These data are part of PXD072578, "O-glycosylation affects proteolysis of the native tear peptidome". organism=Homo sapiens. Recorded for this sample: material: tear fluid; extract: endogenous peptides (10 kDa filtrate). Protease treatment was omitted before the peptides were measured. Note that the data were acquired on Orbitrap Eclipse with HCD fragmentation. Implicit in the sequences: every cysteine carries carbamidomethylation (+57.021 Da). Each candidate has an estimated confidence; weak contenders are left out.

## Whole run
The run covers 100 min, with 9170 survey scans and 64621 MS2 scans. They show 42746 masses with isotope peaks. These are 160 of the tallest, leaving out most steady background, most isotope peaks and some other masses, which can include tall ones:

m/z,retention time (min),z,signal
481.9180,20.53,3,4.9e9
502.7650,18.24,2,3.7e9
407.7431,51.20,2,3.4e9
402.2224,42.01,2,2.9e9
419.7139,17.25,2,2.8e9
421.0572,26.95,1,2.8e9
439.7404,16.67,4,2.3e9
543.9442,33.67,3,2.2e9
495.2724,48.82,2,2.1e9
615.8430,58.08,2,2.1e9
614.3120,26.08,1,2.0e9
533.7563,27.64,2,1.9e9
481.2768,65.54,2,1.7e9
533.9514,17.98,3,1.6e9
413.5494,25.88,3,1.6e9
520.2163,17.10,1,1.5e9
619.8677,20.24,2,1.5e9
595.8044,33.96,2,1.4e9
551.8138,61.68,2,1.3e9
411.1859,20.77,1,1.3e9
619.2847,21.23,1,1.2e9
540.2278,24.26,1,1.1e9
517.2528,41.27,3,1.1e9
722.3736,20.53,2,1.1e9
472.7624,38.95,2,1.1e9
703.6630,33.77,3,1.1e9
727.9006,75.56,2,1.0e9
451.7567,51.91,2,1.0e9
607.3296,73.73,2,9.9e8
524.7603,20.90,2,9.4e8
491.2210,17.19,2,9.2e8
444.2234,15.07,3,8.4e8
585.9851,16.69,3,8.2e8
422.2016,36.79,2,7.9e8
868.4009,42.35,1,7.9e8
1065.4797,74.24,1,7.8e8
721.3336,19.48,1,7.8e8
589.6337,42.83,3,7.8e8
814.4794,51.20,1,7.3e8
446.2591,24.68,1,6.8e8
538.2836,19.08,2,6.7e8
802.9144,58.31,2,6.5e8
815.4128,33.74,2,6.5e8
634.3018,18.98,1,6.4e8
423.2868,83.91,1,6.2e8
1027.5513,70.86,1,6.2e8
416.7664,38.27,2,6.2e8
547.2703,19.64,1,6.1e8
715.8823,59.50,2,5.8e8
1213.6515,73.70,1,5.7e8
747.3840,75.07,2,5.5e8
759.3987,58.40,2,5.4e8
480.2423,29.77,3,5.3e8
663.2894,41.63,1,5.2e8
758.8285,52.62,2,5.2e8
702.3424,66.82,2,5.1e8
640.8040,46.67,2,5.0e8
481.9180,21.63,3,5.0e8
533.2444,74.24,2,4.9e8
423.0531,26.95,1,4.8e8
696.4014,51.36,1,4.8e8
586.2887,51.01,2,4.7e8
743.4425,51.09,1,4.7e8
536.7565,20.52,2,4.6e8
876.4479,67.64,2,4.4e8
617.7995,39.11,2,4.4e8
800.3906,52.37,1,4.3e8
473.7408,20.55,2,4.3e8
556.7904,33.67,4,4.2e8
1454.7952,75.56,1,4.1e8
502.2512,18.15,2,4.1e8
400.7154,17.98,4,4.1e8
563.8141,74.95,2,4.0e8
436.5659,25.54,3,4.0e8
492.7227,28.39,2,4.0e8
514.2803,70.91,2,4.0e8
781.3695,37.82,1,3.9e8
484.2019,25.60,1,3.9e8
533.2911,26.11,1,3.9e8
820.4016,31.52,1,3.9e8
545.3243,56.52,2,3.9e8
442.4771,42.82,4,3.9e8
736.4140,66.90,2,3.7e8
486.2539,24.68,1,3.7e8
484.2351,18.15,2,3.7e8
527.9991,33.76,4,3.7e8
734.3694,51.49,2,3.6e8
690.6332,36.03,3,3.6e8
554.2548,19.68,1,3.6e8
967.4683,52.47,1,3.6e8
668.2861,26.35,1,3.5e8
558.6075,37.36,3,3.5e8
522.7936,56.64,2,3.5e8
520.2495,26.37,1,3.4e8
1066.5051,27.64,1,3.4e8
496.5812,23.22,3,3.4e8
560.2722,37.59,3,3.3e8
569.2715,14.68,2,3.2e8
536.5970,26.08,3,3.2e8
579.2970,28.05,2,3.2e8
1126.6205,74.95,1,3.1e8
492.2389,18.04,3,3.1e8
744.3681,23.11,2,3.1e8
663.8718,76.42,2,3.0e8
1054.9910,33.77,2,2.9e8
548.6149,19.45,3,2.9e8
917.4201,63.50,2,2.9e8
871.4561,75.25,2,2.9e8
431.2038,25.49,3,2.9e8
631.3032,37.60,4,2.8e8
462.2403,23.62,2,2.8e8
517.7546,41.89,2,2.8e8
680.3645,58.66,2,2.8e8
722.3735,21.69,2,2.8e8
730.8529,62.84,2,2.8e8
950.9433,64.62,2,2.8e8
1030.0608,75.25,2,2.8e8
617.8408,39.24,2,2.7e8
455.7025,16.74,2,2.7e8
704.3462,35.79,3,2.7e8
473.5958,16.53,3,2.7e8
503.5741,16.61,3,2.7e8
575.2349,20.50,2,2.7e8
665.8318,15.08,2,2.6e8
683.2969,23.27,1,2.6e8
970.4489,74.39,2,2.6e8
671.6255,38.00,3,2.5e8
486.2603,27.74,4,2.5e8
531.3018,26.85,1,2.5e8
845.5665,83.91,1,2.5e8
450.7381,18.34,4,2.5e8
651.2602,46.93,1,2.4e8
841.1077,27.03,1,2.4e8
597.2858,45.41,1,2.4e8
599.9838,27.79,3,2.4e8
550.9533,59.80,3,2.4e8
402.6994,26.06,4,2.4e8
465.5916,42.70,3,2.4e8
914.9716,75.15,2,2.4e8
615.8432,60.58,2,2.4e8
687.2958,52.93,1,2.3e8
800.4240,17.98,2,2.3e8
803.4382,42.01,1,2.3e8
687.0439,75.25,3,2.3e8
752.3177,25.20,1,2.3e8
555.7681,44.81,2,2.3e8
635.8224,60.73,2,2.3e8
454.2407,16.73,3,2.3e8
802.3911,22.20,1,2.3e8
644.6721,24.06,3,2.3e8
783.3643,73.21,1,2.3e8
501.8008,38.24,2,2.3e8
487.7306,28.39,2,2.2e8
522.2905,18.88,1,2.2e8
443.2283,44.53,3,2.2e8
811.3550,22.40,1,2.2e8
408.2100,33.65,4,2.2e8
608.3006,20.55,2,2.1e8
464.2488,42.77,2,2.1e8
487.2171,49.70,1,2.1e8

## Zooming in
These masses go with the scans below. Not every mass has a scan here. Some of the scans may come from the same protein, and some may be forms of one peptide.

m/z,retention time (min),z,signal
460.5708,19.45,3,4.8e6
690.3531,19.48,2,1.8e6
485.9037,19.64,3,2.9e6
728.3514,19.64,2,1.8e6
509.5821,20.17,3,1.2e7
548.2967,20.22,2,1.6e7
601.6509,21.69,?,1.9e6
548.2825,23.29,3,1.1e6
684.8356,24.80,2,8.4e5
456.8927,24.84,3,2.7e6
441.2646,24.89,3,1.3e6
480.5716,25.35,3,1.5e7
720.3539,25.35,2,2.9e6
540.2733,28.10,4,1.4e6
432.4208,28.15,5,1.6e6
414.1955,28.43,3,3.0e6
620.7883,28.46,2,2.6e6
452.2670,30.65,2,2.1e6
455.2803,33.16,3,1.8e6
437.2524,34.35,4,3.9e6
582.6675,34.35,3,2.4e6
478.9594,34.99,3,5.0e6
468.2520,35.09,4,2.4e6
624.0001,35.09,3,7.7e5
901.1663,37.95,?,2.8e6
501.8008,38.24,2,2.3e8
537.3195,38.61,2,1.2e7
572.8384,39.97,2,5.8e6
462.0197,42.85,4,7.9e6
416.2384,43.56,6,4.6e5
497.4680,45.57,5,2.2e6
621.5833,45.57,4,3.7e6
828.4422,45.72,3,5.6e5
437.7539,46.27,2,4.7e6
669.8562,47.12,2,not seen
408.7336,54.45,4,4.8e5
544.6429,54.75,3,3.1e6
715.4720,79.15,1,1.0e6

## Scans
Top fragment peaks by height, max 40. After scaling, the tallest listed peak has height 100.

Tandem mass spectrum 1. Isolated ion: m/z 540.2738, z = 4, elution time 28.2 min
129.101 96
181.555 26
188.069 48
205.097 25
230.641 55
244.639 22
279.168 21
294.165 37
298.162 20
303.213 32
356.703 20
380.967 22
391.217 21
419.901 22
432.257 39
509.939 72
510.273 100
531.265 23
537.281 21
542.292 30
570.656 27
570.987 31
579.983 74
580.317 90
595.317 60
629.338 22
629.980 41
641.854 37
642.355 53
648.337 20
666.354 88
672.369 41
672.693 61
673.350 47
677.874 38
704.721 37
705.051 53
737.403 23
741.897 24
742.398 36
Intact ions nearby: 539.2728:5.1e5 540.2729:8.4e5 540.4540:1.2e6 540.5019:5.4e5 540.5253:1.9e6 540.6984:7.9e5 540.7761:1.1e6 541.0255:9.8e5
Proposed peptides:
  AAKMEVKKCVDTMAYEKR - 0.90
Protein: Secretoglobin family 1D member 1 (SCGB1D1, O95968)
Ions assigned: 298.162 = y4++, 303.213 = y2, 432.257 = y3, 531.265 = b5, 595.317 = y4, 629.980 = y15+++, 648.337 = y5-H2O, 666.354 = y5

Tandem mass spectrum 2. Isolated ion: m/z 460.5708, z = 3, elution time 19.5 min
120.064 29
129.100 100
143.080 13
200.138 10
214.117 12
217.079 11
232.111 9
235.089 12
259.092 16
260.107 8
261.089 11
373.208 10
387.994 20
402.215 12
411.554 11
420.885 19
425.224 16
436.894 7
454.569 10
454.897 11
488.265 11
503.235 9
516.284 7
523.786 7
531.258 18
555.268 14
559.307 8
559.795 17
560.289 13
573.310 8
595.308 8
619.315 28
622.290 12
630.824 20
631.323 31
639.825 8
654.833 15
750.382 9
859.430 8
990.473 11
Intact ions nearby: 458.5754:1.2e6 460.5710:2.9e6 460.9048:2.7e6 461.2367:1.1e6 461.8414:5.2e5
Proposed peptides:
  AAKMEVKKCVDT - 0.99
Protein: Secretoglobin family 1D member 1 (SCGB1D1, O95968)
Ions assigned: 120.064 = y1, 143.080 = b2, 200.138 = int. AK, 217.079 = y2-H2O, 232.111 = int. CV-CO, 235.089 = y2, 260.107 = int. CV, 261.089 = int. ME, 402.215 = b4, 425.224 = y7++, 436.894 = y11+++, 454.569 = precursor-H2O+++, 454.897 = precursor-NH3+++, 523.786 = b9++, 531.258 = b5, 555.268 = y9++, 573.310 = b10++, 619.315 = y10++, 622.290 = y5, 630.824 = b11++, 631.323 = b11++ iso1, 654.833 = y11++, 750.382 = y6

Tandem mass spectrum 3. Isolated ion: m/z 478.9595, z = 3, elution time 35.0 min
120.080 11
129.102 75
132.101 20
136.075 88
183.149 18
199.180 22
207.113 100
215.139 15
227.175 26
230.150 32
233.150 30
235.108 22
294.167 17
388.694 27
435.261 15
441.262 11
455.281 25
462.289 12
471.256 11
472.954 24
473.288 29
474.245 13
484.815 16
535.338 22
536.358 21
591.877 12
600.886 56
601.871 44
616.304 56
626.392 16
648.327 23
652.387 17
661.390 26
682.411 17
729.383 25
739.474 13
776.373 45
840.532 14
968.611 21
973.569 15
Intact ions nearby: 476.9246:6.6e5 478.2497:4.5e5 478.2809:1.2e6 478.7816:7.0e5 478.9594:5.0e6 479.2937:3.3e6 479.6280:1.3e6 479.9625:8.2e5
Proposed peptides:
  AYEKRVLITKTL - 0.99
Protein: Secretoglobin family 1D member 1 (SCGB1D1, O95968)
Ions assigned: 132.101 = y1, 136.075 = immonium Y, 199.180 = int. LI-CO, 207.113 = a2, 215.139 = y2-H2O, 227.175 = int. LI, 230.150 = int. TK, 233.150 = y2, 235.108 = b2, 455.281 = y11+++, 462.289 = y4, 472.954 = precursor-H2O+++, 473.288 = precursor-NH3+++, 536.358 = y9++, 591.877 = y10-H2O++, 600.886 = y10++, 601.871 = b10++, 652.387 = b11++, 682.411 = y11++, 973.569 = b8

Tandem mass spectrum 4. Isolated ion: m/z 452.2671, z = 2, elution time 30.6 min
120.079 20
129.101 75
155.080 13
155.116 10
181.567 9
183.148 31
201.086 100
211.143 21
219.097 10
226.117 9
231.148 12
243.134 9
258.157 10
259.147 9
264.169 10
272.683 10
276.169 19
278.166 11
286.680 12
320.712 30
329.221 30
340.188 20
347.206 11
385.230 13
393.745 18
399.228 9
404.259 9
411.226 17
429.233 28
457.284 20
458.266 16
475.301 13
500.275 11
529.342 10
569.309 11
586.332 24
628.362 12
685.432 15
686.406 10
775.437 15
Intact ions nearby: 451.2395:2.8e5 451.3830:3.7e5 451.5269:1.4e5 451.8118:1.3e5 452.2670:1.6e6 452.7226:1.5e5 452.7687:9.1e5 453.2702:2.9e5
Proposed peptides:
  KFKAPLEA - 0.99
Protein: Secretoglobin family 1D member 1 (SCGB1D1, O95968)
Ions assigned: 120.079 = immonium F, 183.148 = int. PL-CO, 201.086 = y2-H2O, 211.143 = int. PL, 219.097 = y2, 243.134 = int. LE, 258.157 = b2-H2O, 259.147 = b2-NH3, 276.169 = b2, 278.166 = b5-NH3++, 286.680 = b5++, 347.206 = int. FKA, 399.228 = b7-NH3++, 404.259 = b3, 411.226 = y4-H2O, 429.233 = y4, 457.284 = b4-H2O, 475.301 = b4, 500.275 = y5, 628.362 = y6, 685.432 = b6, 775.437 = y7

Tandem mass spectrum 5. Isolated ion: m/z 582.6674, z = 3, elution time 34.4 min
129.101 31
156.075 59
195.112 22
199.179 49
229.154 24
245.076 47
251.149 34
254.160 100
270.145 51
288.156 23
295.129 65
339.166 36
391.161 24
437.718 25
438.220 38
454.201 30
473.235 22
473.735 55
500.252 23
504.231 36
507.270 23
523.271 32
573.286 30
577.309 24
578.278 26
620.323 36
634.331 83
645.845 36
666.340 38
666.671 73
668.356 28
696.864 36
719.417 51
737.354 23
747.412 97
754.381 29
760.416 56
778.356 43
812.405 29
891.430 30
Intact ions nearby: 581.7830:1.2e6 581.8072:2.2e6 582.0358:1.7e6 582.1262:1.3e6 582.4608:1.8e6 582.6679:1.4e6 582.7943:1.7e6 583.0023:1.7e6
Proposed peptides:
  LITKTLGKIAEKCDR - 0.90
Protein: Secretoglobin family 1D member 1 (SCGB1D1, O95968)
Ions assigned: 199.179 = a2, 578.278 = y4, 645.845 = y11++, 760.416 = y13++, 778.356 = y6, 891.430 = y7

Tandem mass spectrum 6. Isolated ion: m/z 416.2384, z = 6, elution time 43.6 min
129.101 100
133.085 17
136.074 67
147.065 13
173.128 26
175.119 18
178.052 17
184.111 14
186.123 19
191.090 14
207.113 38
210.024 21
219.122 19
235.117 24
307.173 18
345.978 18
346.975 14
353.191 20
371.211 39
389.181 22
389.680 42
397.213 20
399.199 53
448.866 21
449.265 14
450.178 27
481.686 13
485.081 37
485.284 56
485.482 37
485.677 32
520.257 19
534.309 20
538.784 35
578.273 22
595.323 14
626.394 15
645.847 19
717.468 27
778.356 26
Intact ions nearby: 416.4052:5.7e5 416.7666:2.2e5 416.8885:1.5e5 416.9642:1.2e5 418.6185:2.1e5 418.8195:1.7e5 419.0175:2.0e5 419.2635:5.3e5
Relative to scan 5, this peptide measures about 746.41 Da heavier. Recurring here: that scan's y4, y6 and y11++.
Proposed peptides:
  AYEKRVLITKTLGKIAEKCDR - 0.90
Protein: Secretoglobin family 1D member 1 (SCGB1D1, O95968)
Ions assigned: 136.074 = immonium Y, 175.119 = y1, 207.113 = a2, 389.680 = y6++, 397.213 = y10+++, 450.178 = y3, 538.784 = y9++, 578.273 = y4, 595.323 = y10++, 645.847 = y11++, 778.356 = y6

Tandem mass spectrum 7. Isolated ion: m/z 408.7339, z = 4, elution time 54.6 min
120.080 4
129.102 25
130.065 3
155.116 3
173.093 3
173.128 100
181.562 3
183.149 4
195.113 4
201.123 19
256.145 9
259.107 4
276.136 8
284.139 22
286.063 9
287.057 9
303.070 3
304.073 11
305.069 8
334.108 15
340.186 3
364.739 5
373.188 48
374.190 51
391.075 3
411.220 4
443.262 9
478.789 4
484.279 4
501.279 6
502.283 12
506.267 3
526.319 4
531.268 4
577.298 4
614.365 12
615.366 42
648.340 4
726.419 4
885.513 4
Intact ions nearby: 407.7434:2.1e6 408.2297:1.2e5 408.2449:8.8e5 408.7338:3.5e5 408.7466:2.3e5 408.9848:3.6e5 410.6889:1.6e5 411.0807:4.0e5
Proposed peptides:
  KFKAPLEAVAAKMEV - 0.90
Protein: Secretoglobin family 1D member 1 (SCGB1D1, O95968)
Ions assigned: 120.080 = immonium F, 443.262 = b8++, 484.279 = b9-NH3++, 506.267 = y4, 577.298 = y5, 648.340 = y6, 885.513 = b8

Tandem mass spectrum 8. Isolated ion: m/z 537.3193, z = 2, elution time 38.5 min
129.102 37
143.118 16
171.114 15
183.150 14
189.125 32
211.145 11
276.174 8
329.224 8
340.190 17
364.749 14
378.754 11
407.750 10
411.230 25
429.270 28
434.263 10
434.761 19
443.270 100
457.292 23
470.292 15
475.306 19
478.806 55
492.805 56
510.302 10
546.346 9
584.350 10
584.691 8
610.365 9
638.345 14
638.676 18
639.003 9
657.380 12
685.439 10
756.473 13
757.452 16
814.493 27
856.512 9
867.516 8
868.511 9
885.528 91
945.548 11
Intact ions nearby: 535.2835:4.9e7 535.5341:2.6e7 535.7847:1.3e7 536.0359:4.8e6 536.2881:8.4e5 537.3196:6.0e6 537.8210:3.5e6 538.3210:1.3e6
Compared with scan 4, this peptide measures about 170.10 Da heavier. Recurring here: that scan's b2, b4 and b6. Moved by the same mass: that scan's y7 to 945.548 (y9 here).
Proposed peptides:
  KFKAPLEAVA - 0.99
Protein: Secretoglobin family 1D member 1 (SCGB1D1, O95968)
Ions assigned: 171.114 = y2-H2O, 183.150 = int. PL-CO, 189.125 = y2, 211.145 = int. PL, 276.174 = b2, 340.190 = int. PLE, 407.750 = b7++, 411.230 = int. APLE, 434.263 = b8-H2O++, 434.761 = b8-NH3++, 443.270 = b8++, 457.292 = b4-H2O, 475.306 = b4, 492.805 = b9++, 510.302 = int. PLEAV, 685.439 = b6, 814.493 = b7, 867.516 = b8-H2O, 868.511 = b8-NH3, 885.528 = b8, 945.548 = y9

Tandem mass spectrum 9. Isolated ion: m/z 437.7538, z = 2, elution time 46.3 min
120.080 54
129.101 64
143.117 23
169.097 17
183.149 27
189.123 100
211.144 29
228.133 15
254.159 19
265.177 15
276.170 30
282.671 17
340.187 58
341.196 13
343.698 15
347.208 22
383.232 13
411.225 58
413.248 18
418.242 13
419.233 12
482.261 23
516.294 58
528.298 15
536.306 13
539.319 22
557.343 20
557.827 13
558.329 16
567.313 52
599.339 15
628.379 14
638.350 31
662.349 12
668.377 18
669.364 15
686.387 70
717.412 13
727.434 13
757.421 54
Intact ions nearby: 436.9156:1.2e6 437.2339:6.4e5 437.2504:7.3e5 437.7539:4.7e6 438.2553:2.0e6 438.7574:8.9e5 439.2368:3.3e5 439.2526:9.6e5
Relative to scan 8, this peptide measures about 199.13 Da lighter. Moved by the same mass, divided by the ion's charge: scan 8's b4 to 276.170 (b2 here), b8 to 686.387 (b6 here), b8++ to 343.698 (b6++ here).
Proposed peptides:
  FKAPLEAV - 0.99
Protein: Secretoglobin family 1D member 1 (SCGB1D1, O95968)
Ions assigned: 120.080 = immonium F, 189.123 = y2, 276.170 = b2, 340.187 = int. PLE, 343.698 = b6++, 347.208 = b3, 411.225 = int. APLE, 528.298 = y5, 557.343 = b5, 599.339 = y6, 668.377 = b6-H2O, 669.364 = b6-NH3, 686.387 = b6, 727.434 = y7, 757.421 = b7

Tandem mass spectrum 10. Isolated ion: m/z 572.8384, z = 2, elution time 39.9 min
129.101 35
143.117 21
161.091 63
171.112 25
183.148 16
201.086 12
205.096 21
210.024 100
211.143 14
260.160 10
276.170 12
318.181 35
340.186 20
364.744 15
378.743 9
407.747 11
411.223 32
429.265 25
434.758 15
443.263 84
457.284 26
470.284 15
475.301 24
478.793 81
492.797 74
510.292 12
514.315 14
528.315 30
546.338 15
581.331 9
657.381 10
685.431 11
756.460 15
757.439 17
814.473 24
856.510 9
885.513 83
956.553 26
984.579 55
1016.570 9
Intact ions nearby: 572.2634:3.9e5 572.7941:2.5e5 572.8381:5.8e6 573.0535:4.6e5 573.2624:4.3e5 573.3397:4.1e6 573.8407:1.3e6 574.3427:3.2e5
Against scan 8, this peptide measures about 71.04 Da heavier. Recurring here: that scan's b2, b4, b6, b7++, b8, b8++ and b9++. Shifted by that mass: that scan's y2 to 260.160 (y3 here), y9 to 1016.570 (y10 here).
Proposed peptides:
  KFKAPLEAVAA - 0.99
Protein: Secretoglobin family 1D member 1 (SCGB1D1, O95968)
Ions assigned: 143.117 = int. AV-CO, 161.091 = y2, 171.112 = int. AV, 183.148 = int. PL-CO, 201.086 = int. EA, 211.143 = int. PL, 260.160 = y3, 276.170 = b2, 340.186 = int. PLE, 407.747 = b7++, 411.223 = int. APLE, 443.263 = b8++, 457.284 = b4-H2O, 475.301 = b4, 492.797 = b9++, 510.292 = int. PLEAV, 528.315 = b10++, 581.331 = int. PLEAVA, 685.431 = b6, 814.473 = b7, 885.513 = b8, 984.579 = b9, 1016.570 = y10

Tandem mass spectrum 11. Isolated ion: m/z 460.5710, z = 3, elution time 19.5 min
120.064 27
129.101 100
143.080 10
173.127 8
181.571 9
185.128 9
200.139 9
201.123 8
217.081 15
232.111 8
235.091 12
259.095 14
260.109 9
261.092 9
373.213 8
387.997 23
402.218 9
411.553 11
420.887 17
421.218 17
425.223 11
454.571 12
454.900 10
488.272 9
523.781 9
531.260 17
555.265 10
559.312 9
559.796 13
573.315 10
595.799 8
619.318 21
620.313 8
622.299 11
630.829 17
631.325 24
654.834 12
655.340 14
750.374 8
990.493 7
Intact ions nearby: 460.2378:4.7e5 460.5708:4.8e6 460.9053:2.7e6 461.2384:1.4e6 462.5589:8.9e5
Same precursor as scan 2 and at about the same time. The peaks in common include scan 2's b11++, y1, y2, y6, y7++, y9++, y10++ and y11++.
Proposed peptides:
  AAKMEVKKCVDT - 0.99
Protein: Secretoglobin family 1D member 1 (SCGB1D1, O95968)
Ions assigned: 120.064 = y1, 143.080 = b2, 217.081 = y2-H2O, 235.091 = y2, 402.218 = b4, 425.223 = y7++, 454.571 = precursor-H2O+++, 454.900 = precursor-NH3+++, 523.781 = b9++, 531.260 = b5, 555.265 = y9++, 573.315 = b10++, 619.318 = y10++, 630.829 = b11++, 631.325 = b11++ iso1, 654.834 = y11++, 655.340 = y11++ iso1, 750.374 = y6

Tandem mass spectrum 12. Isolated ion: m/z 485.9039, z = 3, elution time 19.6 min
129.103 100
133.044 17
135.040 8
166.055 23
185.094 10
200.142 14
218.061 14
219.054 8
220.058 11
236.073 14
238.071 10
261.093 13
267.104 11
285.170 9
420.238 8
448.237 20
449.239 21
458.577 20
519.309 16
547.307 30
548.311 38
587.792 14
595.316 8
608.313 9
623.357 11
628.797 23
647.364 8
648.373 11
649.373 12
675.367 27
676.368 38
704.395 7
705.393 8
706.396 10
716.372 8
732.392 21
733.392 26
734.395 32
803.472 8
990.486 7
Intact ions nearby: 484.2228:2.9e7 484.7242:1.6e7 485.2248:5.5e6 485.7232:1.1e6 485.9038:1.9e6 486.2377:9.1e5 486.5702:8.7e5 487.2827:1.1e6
Proposed peptides:
  AKMEVKKCVDTM(+15.99) - 0.90
Protein: Secretoglobin family 1D member 1 (SCGB1D1, O95968)
Ions assigned: 133.044 = immonium C(cam), 166.055 = y1, 200.142 = b2, 267.104 = y2, 595.316 = b10++, 628.797 = y10++

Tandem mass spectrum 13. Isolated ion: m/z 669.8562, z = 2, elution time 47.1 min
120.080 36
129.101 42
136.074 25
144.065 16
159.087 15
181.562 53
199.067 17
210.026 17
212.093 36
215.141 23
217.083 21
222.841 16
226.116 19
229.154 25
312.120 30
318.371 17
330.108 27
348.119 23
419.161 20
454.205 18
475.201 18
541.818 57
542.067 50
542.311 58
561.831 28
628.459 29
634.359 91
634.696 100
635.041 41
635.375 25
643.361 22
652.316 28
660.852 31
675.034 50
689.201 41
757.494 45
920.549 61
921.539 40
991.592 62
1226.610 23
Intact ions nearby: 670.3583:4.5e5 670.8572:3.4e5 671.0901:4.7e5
Proposed peptides:
  DTMAYEKRVLI - 0.99
Protein: Secretoglobin family 1D member 1 (SCGB1D1, O95968)
Ions assigned: 136.074 = immonium Y, 217.083 = b2, 330.108 = b3-H2O, 348.119 = b3, 419.161 = b4, 561.831 = y9++, 628.459 = y5, 660.852 = precursor-H2O++, 757.494 = y6, 920.549 = y7, 991.592 = y8

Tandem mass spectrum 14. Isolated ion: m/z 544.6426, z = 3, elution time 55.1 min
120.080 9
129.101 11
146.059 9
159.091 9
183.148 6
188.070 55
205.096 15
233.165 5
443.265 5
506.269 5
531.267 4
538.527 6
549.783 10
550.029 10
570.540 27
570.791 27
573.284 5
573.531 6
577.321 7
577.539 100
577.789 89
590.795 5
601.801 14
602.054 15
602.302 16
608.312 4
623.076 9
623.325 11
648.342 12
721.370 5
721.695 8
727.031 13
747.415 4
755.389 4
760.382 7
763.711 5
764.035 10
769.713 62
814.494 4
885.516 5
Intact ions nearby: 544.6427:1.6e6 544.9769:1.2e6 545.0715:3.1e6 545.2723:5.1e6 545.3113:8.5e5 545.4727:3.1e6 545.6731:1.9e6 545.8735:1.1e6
Same neutral mass as scan 7, in a different charge state and at about the same time. Shared peaks include scan 7's b8, b8++, y4 and y6.
Proposed peptides:
  KFKAPLEAVAAKMEV - 0.90
Protein: Secretoglobin family 1D member 1 (SCGB1D1, O95968)
Ions assigned: 120.080 = immonium F, 443.265 = b8++, 506.269 = y4, 648.342 = y6, 747.415 = y7, 814.494 = b7, 885.516 = b8

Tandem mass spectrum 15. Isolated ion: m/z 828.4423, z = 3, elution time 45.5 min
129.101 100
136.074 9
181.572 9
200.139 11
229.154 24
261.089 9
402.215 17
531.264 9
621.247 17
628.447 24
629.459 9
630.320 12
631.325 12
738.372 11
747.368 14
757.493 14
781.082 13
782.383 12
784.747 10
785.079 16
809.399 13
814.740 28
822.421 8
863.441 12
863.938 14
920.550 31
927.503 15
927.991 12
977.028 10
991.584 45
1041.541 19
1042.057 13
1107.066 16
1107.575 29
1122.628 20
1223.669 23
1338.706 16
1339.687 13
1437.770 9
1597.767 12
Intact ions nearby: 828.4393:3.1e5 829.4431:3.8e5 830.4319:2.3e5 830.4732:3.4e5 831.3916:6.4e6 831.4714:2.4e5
Relative to scan 1, the neutral mass is about 325.24 Da heavier. Recurring here: scan 1's b5. Moved by the same mass: scan 1's y2 to 628.447 (y5 here), y3 to 757.493 (y6 here), y4 to 920.550 (y7 here), y5 to 991.584 (y8 here).
Proposed peptides:
  AAKMEVKKCVDTMAYEKRVLI - 0.99
Protein: Secretoglobin family 1D member 1 (SCGB1D1, O95968)
Ions assigned: 136.074 = immonium Y, 200.139 = int. AK, 261.089 = int. ME, 402.215 = b4, 531.264 = b5, 628.447 = y5, 630.320 = b6, 757.493 = y6, 781.082 = y19+++, 782.383 = b14++, 822.421 = precursor-H2O+++, 863.441 = y14++, 863.938 = y14++ iso1, 920.550 = y7, 927.503 = y15++, 977.028 = y16++, 991.584 = y8, 1041.541 = y17++, 1107.066 = y18++, 1107.575 = y18++ iso1, 1122.628 = y9, 1223.669 = y10, 1338.706 = y11, 1437.770 = y12, 1597.767 = y13

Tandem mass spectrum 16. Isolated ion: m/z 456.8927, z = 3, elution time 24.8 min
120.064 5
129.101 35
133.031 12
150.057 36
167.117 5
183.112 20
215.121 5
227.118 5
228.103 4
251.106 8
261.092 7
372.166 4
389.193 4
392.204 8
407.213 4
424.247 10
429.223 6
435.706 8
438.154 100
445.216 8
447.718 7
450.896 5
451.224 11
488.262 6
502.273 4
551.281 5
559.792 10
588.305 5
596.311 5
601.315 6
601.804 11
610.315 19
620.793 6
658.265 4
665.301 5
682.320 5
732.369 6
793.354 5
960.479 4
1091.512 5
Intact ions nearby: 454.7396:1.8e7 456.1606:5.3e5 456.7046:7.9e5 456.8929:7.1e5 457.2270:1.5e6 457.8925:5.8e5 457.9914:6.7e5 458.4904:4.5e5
Proposed peptides:
  KMEVKKCVDTM - 0.99
Protein: Secretoglobin family 1D member 1 (SCGB1D1, O95968)
Ions assigned: 150.057 = y1, 251.106 = y2, 372.166 = b3-NH3, 450.896 = precursor-H2O+++, 451.224 = precursor-NH3+++, 488.262 = b4, 502.273 = b8++, 551.281 = b9-NH3++, 559.792 = b9++, 601.315 = b10-H2O++, 601.804 = b10-NH3++, 610.315 = b10++, 620.793 = y10++, 1091.512 = y9-H2O

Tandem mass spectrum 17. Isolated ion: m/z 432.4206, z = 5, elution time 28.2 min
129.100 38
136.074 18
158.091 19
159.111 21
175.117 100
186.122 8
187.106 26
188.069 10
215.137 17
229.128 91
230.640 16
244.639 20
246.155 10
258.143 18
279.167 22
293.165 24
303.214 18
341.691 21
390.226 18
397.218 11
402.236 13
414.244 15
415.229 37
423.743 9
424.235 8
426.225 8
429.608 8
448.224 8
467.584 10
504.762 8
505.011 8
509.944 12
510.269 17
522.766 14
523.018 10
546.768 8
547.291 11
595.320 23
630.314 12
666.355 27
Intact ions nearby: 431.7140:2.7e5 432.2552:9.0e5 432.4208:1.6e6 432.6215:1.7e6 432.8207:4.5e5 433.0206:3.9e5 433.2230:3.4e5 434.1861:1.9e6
The same neutral mass as scan 1, at another charge and at about the same time. Shared peaks include scan 1's y2, y4 and y5.
Proposed peptides:
  AAKMEVKKCVDTMAYEKR - 0.90
Protein: Secretoglobin family 1D member 1 (SCGB1D1, O95968)
Ions assigned: 136.074 = immonium Y, 158.091 = y1-NH3, 175.117 = y1, 303.214 = y2, 414.244 = y3-H2O, 415.229 = y3-NH3, 595.320 = y4, 666.355 = y5

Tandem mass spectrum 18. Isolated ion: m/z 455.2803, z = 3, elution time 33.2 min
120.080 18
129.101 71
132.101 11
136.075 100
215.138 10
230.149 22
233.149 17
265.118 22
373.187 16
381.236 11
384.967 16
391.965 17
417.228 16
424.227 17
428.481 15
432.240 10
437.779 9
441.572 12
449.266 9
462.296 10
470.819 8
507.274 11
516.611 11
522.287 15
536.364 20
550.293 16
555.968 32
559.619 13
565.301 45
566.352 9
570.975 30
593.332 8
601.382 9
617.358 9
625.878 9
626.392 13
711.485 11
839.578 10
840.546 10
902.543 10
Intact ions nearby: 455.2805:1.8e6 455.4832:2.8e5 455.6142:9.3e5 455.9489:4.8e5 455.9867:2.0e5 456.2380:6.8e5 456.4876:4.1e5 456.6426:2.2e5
Against scan 3, this peptide measures about 71.04 Da lighter. Recurring here: scan 3's y1, y2, y4 and y9++. Moved by the same mass, divided by the ion's charge: scan 3's b8 to 902.543 (b7 here), b10++ to 566.352 (b9++ here).
Proposed peptides:
  YEKRVLITKTL - 0.90
Protein: Secretoglobin family 1D member 1 (SCGB1D1, O95968)
Ions assigned: 132.101 = y1, 136.075 = immonium Y, 215.138 = y2-H2O, 233.149 = y2, 265.118 = a2, 462.296 = y4, 536.364 = y9++, 566.352 = b9++, 902.543 = b7

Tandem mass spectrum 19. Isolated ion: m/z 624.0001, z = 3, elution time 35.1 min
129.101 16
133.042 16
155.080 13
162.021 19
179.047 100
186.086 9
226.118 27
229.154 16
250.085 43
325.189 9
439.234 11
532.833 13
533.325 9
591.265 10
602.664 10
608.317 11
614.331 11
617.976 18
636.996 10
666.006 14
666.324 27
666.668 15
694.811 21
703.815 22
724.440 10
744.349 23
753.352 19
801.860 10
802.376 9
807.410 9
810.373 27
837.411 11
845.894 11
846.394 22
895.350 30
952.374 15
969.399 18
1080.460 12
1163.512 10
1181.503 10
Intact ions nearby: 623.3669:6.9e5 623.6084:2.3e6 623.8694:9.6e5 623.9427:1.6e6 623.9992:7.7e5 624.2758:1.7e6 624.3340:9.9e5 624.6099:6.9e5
Proposed peptides:
  KKCVDTM(+15.99)AYEKRVLI - 0.60
Protein: Secretoglobin family 1D member 1 (SCGB1D1, O95968), if the peptide is right
Ions assigned: 129.101 = b2++, 133.042 = immonium C(cam), 807.410 = y13++

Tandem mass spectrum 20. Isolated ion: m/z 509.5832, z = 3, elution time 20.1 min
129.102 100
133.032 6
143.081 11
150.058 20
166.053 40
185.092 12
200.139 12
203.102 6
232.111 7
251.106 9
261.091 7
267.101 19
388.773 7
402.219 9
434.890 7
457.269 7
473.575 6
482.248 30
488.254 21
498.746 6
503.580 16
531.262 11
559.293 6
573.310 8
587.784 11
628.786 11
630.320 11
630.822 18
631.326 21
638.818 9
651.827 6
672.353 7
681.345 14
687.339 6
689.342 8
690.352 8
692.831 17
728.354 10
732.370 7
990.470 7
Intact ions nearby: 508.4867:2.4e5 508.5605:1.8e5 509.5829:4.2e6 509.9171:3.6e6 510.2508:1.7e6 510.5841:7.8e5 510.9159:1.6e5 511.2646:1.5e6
Against scan 12, the neutral mass is about 71.04 Da heavier. Shared peaks include that scan's y1, y2 and y10++. Shifted by that mass, divided by the ion's charge: scan 12's b10++ to 630.822 (b11++ here).
Proposed peptides:
  AAKMEVKKCVDTM(+15.99) - 0.99
Protein: Secretoglobin family 1D member 1 (SCGB1D1, O95968)
Ions assigned: 143.081 = b2, 166.053 = y1, 203.102 = y2-CH4SO, 267.101 = y2, 402.219 = b4, 488.254 = precursor-CH4SO+++, 498.746 = y8++, 503.580 = precursor-H2O+++, 531.262 = b5, 573.310 = b10++, 628.786 = y10++, 630.320 = b6, 630.822 = b11++, 631.326 = b11++ iso1, 672.353 = b12-H2O++, 681.345 = b12++, 692.831 = y11++, 728.354 = y12++

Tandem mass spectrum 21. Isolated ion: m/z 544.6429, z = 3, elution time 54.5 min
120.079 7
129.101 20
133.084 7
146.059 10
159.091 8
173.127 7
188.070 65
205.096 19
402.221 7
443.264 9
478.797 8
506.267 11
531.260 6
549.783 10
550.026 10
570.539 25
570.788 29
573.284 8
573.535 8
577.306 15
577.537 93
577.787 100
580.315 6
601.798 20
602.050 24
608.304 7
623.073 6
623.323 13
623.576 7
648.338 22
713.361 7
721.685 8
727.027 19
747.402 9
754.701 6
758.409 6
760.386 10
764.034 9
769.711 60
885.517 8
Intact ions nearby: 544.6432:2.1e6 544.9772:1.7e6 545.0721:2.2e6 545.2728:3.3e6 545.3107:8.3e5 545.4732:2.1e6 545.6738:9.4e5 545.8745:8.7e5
Same neutral mass as scan 7, at another charge and at about the same time. The peaks in common include scan 7's b8, b8++, y4, y5 and y6.
Proposed peptides:
  KFKAPLEAVAAKMEV - 0.90
Protein: Secretoglobin family 1D member 1 (SCGB1D1, O95968)
Ions assigned: 120.079 = immonium F, 443.264 = b8++, 506.267 = y4, 577.306 = y5, 648.338 = y6, 747.402 = y7, 885.517 = b8

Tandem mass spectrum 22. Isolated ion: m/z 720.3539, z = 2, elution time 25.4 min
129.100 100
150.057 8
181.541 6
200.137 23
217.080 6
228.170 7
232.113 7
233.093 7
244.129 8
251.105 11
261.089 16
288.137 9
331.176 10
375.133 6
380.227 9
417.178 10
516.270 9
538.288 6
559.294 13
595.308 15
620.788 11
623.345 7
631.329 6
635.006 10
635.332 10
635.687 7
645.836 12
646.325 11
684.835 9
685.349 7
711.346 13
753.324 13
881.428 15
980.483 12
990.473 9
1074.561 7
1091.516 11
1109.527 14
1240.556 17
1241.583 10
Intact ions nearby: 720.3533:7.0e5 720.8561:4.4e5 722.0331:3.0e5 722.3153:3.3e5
Relative to scan 12, this peptide measures about 16.00 Da lighter. Shared peaks include that scan's b2 and b10++. Moved by the same mass, divided by the ion's charge: scan 12's y1 to 150.057, y2 to 251.105, y10++ to 620.788.
Proposed peptides:
  AKMEVKKCVDTM - 0.99
Protein: Secretoglobin family 1D member 1 (SCGB1D1, O95968)
Ions assigned: 150.057 = y1, 200.137 = b2, 217.080 = int. DT, 228.170 = int. VK, 233.093 = y2-H2O, 251.105 = y2, 261.089 = int. ME, 331.176 = b3, 375.133 = int. CVD, 559.294 = b5, 595.308 = b10++, 620.788 = y10++, 645.836 = b11++, 684.835 = y11++, 711.346 = precursor-H2O++, 753.324 = y6, 881.428 = y7, 980.483 = y8, 1074.561 = b9, 1091.516 = y9-H2O, 1109.527 = y9, 1240.556 = y10

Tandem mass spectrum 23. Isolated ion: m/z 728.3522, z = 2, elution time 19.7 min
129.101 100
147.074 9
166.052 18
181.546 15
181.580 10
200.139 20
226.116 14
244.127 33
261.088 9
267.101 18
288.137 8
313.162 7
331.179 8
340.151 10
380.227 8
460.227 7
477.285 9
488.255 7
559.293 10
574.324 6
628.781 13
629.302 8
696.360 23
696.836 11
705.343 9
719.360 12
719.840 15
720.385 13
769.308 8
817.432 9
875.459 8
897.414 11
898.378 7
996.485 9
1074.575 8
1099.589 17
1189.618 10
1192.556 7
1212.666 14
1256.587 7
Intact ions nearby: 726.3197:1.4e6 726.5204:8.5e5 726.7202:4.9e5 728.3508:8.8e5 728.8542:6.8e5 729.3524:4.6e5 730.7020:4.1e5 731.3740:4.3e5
Same neutral mass as scan 12, in a different charge state and at about the same time. Shared peaks include scan 12's b2, y1, y2 and y10++.
Proposed peptides:
  AKMEVKKCVDTM(+15.99) - 0.99
Protein: Secretoglobin family 1D member 1 (SCGB1D1, O95968)
Ions assigned: 166.052 = y1, 200.139 = b2, 267.101 = y2, 331.179 = b3, 460.227 = b4, 488.255 = b8++, 559.293 = b5, 628.781 = y10++, 719.360 = precursor-H2O++, 719.840 = precursor-NH3++, 769.308 = y6, 897.414 = y7, 996.485 = y8, 1074.575 = b9, 1189.618 = b10, 1256.587 = y10

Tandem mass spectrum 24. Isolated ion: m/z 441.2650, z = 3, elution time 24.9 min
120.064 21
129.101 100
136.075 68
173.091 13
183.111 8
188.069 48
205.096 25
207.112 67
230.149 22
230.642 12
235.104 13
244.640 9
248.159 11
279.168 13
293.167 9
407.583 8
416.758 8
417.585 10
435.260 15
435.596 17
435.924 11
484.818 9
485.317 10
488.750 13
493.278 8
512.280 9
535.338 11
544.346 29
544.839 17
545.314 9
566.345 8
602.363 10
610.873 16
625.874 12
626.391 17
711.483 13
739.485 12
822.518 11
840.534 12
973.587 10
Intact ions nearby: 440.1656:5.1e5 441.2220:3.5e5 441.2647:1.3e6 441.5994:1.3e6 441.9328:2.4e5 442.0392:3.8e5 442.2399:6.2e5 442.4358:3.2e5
Against scan 3, this peptide measures about 113.08 Da lighter. Recurring here: scan 3's b2 and b8. Moved by the same mass, divided by the ion's charge: scan 3's y2 to 120.064 (y1 here), y10++ to 544.346 (y9++ here), y11++ to 625.874 (y10++ here), y11+++ to 417.585 (y10+++ here).
Proposed peptides:
  AYEKRVLITKT - 0.90
Protein: Secretoglobin family 1D member 1 (SCGB1D1, O95968)
Ions assigned: 120.064 = y1, 136.075 = immonium Y, 207.112 = a2, 230.149 = y2-H2O, 235.104 = b2, 248.159 = y2, 417.585 = y10+++, 435.260 = precursor-H2O+++, 435.596 = precursor-NH3+++, 535.338 = y9-H2O++, 544.346 = y9++, 625.874 = y10++, 973.587 = b8

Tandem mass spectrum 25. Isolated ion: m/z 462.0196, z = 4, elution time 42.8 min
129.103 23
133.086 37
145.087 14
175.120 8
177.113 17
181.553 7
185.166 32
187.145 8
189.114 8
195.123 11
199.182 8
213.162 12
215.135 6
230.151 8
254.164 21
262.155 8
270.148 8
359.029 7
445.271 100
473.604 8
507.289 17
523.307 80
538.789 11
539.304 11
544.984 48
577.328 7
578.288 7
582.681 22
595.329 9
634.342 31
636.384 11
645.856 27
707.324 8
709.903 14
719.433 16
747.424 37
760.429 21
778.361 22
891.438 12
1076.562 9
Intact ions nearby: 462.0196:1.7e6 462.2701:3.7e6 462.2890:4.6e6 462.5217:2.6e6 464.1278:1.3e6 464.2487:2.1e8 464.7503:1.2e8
Against scan 5, the neutral mass is about 99.07 Da heavier. Recurring here: that scan's y4, y6, y7, y11++ and y13++.
Proposed peptides:
  VLITKTLGKIAEKCDR - 0.99
Protein: Secretoglobin family 1D member 1 (SCGB1D1, O95968)
Ions assigned: 175.120 = y1, 185.166 = a2, 213.162 = b2, 473.604 = y12+++, 507.289 = y13+++, 538.789 = y9++, 544.984 = y14+++, 578.288 = y4, 582.681 = y15+++, 595.329 = y10++, 645.856 = y11++, 707.324 = y5, 709.903 = y12++, 760.429 = y13++, 778.361 = y6, 891.438 = y7, 1076.562 = y9
Probable second peptide in the scan: RPPPEGLLPRPPG, charge 3, m/z 461.60; its peaks: 254.164 = b2, 270.148 = y3, 523.307 = y5, 634.342 = b6, 747.424 = b7

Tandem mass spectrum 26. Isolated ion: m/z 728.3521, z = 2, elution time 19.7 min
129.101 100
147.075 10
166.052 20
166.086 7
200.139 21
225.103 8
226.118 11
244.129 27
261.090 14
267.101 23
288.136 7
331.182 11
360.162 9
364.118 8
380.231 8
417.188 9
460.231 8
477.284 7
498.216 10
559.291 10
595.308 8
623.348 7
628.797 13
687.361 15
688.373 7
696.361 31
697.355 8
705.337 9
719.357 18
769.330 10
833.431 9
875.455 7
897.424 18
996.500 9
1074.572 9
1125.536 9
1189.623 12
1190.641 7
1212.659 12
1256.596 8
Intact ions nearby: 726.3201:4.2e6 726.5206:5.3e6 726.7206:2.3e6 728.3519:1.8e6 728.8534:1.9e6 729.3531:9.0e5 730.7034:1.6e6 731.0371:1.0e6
Same precursor as scan 23 and at about the same time. Recurring here: scan 23's b5, b9, b10, y1, y2, y7, y8 and y10.
Proposed peptides:
  AKMEVKKCVDTM(+15.99) - 0.99
Protein: Secretoglobin family 1D member 1 (SCGB1D1, O95968)
Ions assigned: 166.052 = y1, 200.139 = b2, 267.101 = y2, 331.182 = b3, 360.162 = int. MEV, 364.118 = y3-H2O, 460.231 = b4, 559.291 = b5, 595.308 = b10++, 628.797 = y10++, 696.361 = precursor-CH4SO++, 719.357 = precursor-H2O++, 769.330 = y6, 897.424 = y7, 996.500 = y8, 1074.572 = b9, 1125.536 = y9, 1189.623 = b10, 1256.596 = y10

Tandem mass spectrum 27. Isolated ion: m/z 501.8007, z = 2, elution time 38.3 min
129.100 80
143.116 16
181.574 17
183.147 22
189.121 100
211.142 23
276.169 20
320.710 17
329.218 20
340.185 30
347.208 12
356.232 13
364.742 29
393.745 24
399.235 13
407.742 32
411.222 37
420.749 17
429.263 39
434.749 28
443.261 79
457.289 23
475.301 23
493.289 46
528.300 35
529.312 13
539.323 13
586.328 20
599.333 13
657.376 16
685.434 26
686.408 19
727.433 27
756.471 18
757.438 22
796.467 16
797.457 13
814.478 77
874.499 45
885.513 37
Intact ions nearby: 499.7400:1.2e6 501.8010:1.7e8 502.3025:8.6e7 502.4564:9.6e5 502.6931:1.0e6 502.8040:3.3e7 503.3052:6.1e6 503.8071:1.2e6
Compared with scan 8, the neutral mass is about 71.04 Da lighter. Recurring here: that scan's b2, b4, b6, b7, b7++, b8 and b8++. Shifted by that mass: that scan's y9 to 874.499 (y8 here).
Proposed peptides:
  KFKAPLEAV - 0.99
Protein: Secretoglobin family 1D member 1 (SCGB1D1, O95968)
Ions assigned: 183.147 = int. PL-CO, 189.121 = y2, 211.142 = int. PL, 276.169 = b2, 340.185 = int. PLE, 347.208 = int. FKA, 407.742 = b7++, 411.222 = int. APLE, 434.749 = b8-NH3++, 443.261 = b8++, 457.289 = b4-H2O, 475.301 = b4, 493.289 = precursor-NH3++, 528.300 = y5, 599.333 = y6, 685.434 = b6, 727.433 = y7, 796.467 = b7-H2O, 797.457 = b7-NH3, 814.478 = b7, 874.499 = y8, 885.513 = b8

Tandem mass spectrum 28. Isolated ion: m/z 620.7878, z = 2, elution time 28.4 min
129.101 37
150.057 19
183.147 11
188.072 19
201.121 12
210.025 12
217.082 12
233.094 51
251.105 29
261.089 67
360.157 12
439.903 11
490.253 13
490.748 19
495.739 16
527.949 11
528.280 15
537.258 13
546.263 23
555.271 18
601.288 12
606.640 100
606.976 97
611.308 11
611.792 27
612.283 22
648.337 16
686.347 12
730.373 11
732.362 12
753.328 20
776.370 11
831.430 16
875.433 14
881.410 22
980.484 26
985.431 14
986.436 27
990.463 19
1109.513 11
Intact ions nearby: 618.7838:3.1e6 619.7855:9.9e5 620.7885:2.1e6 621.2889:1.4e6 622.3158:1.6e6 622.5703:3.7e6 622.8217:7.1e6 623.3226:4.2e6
Compared with scan 16, this peptide measures about 128.10 Da lighter. Recurring here: scan 16's y1 and y2. Shifted by that mass, divided by the ion's charge: that scan's b4 to 360.157 (b3 here), b9++ to 495.739 (b8++ here), b10++ to 546.263 (b9++ here).
Proposed peptides:
  MEVKKCVDTM - 0.99
Protein: Secretoglobin family 1D member 1 (SCGB1D1, O95968)
Ions assigned: 150.057 = y1, 217.082 = int. DT, 233.094 = a2, 251.105 = y2, 261.089 = b2, 360.157 = b3, 490.748 = y8++, 495.739 = b8++, 537.258 = b9-H2O++, 546.263 = b9++, 555.271 = y9++, 611.792 = precursor-H2O++, 612.283 = precursor-NH3++, 753.328 = y6, 776.370 = b6, 875.433 = b7, 881.410 = y7, 980.484 = y8, 990.463 = b8, 1109.513 = y9

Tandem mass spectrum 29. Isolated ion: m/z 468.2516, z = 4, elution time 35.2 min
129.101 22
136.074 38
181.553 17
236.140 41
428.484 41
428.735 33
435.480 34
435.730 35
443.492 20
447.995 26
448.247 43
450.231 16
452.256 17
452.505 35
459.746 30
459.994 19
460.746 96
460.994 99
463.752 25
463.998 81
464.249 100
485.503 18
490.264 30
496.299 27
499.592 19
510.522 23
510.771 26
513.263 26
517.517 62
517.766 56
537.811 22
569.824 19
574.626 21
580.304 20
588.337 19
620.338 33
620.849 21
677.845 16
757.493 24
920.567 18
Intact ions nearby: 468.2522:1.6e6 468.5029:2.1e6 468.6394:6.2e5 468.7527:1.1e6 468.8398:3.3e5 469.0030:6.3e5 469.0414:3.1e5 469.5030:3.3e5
Proposed peptides:
  KKCVDTM(+15.99)AYEKRVLI - 0.99
Protein: Secretoglobin family 1D member 1 (SCGB1D1, O95968)
Ions assigned: 129.101 = b2++, 136.074 = immonium Y, 452.256 = precursor-CH4SO++++, 452.505 = precursor-CH4SO++++ iso1, 463.752 = precursor-H2O++++, 463.998 = precursor-NH3++++, 464.249 = precursor-NH3++++ iso1, 496.299 = y8++, 569.824 = y9++, 580.304 = b14+++, 620.338 = y10++, 677.845 = y11++, 757.493 = y6, 920.567 = y7

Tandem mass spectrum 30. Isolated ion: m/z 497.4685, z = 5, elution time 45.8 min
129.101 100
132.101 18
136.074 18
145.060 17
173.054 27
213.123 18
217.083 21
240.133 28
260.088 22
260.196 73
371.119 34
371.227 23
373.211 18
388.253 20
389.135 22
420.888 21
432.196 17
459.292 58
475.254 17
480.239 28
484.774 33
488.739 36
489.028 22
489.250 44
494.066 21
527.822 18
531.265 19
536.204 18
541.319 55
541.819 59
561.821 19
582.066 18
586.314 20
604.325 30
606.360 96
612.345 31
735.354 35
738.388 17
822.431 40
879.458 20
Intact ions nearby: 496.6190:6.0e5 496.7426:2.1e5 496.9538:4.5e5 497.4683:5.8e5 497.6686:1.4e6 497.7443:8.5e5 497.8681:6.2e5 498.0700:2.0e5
Proposed peptides:
  AAKMEVKKCVDTMAYEKRVLI - 0.90
Protein: Secretoglobin family 1D member 1 (SCGB1D1, O95968)
Ions assigned: 132.101 = y1, 136.074 = immonium Y, 420.888 = b11+++, 494.066 = precursor-NH3^5, 531.265 = b5, 561.821 = y9++, 612.345 = y10++, 738.388 = y18+++

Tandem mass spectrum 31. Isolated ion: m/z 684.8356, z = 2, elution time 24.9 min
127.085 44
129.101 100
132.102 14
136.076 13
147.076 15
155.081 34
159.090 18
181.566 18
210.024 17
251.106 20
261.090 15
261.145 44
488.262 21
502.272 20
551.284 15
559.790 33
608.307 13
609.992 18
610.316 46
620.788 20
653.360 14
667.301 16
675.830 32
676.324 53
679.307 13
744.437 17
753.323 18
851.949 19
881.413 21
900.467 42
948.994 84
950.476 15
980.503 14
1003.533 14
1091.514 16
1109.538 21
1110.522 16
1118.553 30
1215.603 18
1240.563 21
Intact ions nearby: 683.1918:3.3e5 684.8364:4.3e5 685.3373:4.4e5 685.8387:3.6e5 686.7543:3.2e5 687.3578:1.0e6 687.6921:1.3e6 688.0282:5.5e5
The same neutral mass as scan 16, in a different charge state and at about the same time. Recurring here: that scan's b4, b8++, b9++, b10++, y2 and y10++.
Proposed peptides:
  KMEVKKCVDTM - 0.99
Protein: Secretoglobin family 1D member 1 (SCGB1D1, O95968)
Ions assigned: 251.106 = y2, 261.090 = int. ME, 488.262 = b4, 502.272 = b8++, 551.284 = b9-NH3++, 559.790 = b9++, 610.316 = b10++, 620.788 = y10++, 675.830 = precursor-H2O++, 676.324 = precursor-NH3++, 744.437 = b6, 753.323 = y6, 881.413 = y7, 980.503 = y8, 1003.533 = b8, 1091.514 = y9-H2O, 1109.538 = y9, 1118.553 = b9, 1240.563 = y10

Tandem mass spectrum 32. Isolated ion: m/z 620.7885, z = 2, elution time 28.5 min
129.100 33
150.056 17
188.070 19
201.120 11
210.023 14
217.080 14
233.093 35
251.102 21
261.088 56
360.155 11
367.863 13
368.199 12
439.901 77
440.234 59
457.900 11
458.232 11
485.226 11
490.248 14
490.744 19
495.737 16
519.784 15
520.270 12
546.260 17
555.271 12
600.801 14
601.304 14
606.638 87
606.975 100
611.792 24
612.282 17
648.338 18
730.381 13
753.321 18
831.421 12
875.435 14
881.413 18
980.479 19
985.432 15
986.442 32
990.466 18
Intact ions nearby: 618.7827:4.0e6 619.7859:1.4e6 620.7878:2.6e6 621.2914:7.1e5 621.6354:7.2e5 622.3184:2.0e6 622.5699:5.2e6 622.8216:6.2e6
The same precursor as scan 28 and at about the same time. Shared peaks include scan 28's b8++, b9++, y1, y2, y6, y7, y8 and y8++.
Proposed peptides:
  MEVKKCVDTM - 0.99
Protein: Secretoglobin family 1D member 1 (SCGB1D1, O95968)
Ions assigned: 150.056 = y1, 233.093 = a2, 251.102 = y2, 261.088 = b2, 360.155 = b3, 490.744 = y8++, 495.737 = b8++, 546.260 = b9++, 753.321 = y6, 875.435 = b7, 881.413 = y7, 980.479 = y8, 990.466 = b8

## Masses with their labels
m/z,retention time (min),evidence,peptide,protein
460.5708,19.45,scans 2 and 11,AAKMEVKKCVDT,SCGB1D1
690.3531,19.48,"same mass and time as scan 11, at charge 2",AAKMEVKKCVDT,SCGB1D1
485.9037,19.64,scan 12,AKMEVKKCVDTM(+15.99),SCGB1D1
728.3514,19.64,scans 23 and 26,AKMEVKKCVDTM(+15.99),SCGB1D1
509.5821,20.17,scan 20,AAKMEVKKCVDTM(+15.99),SCGB1D1
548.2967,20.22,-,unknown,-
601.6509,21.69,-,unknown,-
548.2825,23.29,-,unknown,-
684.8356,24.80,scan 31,KMEVKKCVDTM,SCGB1D1
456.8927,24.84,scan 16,KMEVKKCVDTM,SCGB1D1
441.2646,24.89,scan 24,AYEKRVLITKT,SCGB1D1
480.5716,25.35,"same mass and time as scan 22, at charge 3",AKMEVKKCVDTM,SCGB1D1
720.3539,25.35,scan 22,AKMEVKKCVDTM,SCGB1D1
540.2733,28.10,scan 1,AAKMEVKKCVDTMAYEKR,SCGB1D1
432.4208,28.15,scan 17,AAKMEVKKCVDTMAYEKR,SCGB1D1
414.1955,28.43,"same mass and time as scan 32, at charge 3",MEVKKCVDTM,SCGB1D1
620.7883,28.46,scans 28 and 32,MEVKKCVDTM,SCGB1D1
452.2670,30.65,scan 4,KFKAPLEA,SCGB1D1
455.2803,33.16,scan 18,YEKRVLITKTL,SCGB1D1
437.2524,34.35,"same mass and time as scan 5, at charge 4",LITKTLGKIAEKCDR,SCGB1D1
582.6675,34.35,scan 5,LITKTLGKIAEKCDR,SCGB1D1
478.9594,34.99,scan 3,AYEKRVLITKTL,SCGB1D1
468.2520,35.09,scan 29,KKCVDTM(+15.99)AYEKRVLI,SCGB1D1
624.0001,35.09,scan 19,KKCVDTM(+15.99)AYEKRVLI (uncertain),"SCGB1D1, if the peptide is right"
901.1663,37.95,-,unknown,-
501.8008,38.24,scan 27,KFKAPLEAV,SCGB1D1
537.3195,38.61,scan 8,KFKAPLEAVA,SCGB1D1
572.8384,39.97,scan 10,KFKAPLEAVAA,SCGB1D1
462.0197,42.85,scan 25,VLITKTLGKIAEKCDR,SCGB1D1
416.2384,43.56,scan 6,AYEKRVLITKTLGKIAEKCDR,SCGB1D1
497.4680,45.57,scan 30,AAKMEVKKCVDTMAYEKRVLI,SCGB1D1
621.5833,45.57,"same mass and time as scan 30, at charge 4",AAKMEVKKCVDTMAYEKRVLI,SCGB1D1
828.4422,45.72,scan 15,AAKMEVKKCVDTMAYEKRVLI,SCGB1D1
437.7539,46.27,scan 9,FKAPLEAV,SCGB1D1
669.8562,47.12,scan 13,DTMAYEKRVLI,SCGB1D1
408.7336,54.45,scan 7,KFKAPLEAVAAKMEV,SCGB1D1
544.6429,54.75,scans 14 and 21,KFKAPLEAVAAKMEV,SCGB1D1
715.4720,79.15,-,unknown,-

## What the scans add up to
- Scans 1, 2, 3, 4, 5, 6, 7, 8, 9, 10, 11, 12, 13, 14, 15, 16, 17, 18, 20, 21, 22, 23, 24, 25, 26, 27, 28, 29, 30, 31 and 32: 21 peptides of Secretoglobin family 1D member 1 (SCGB1D1, O95968). These scans cover residues 48-90 of its 90 residues. Scan 19 may belong here too.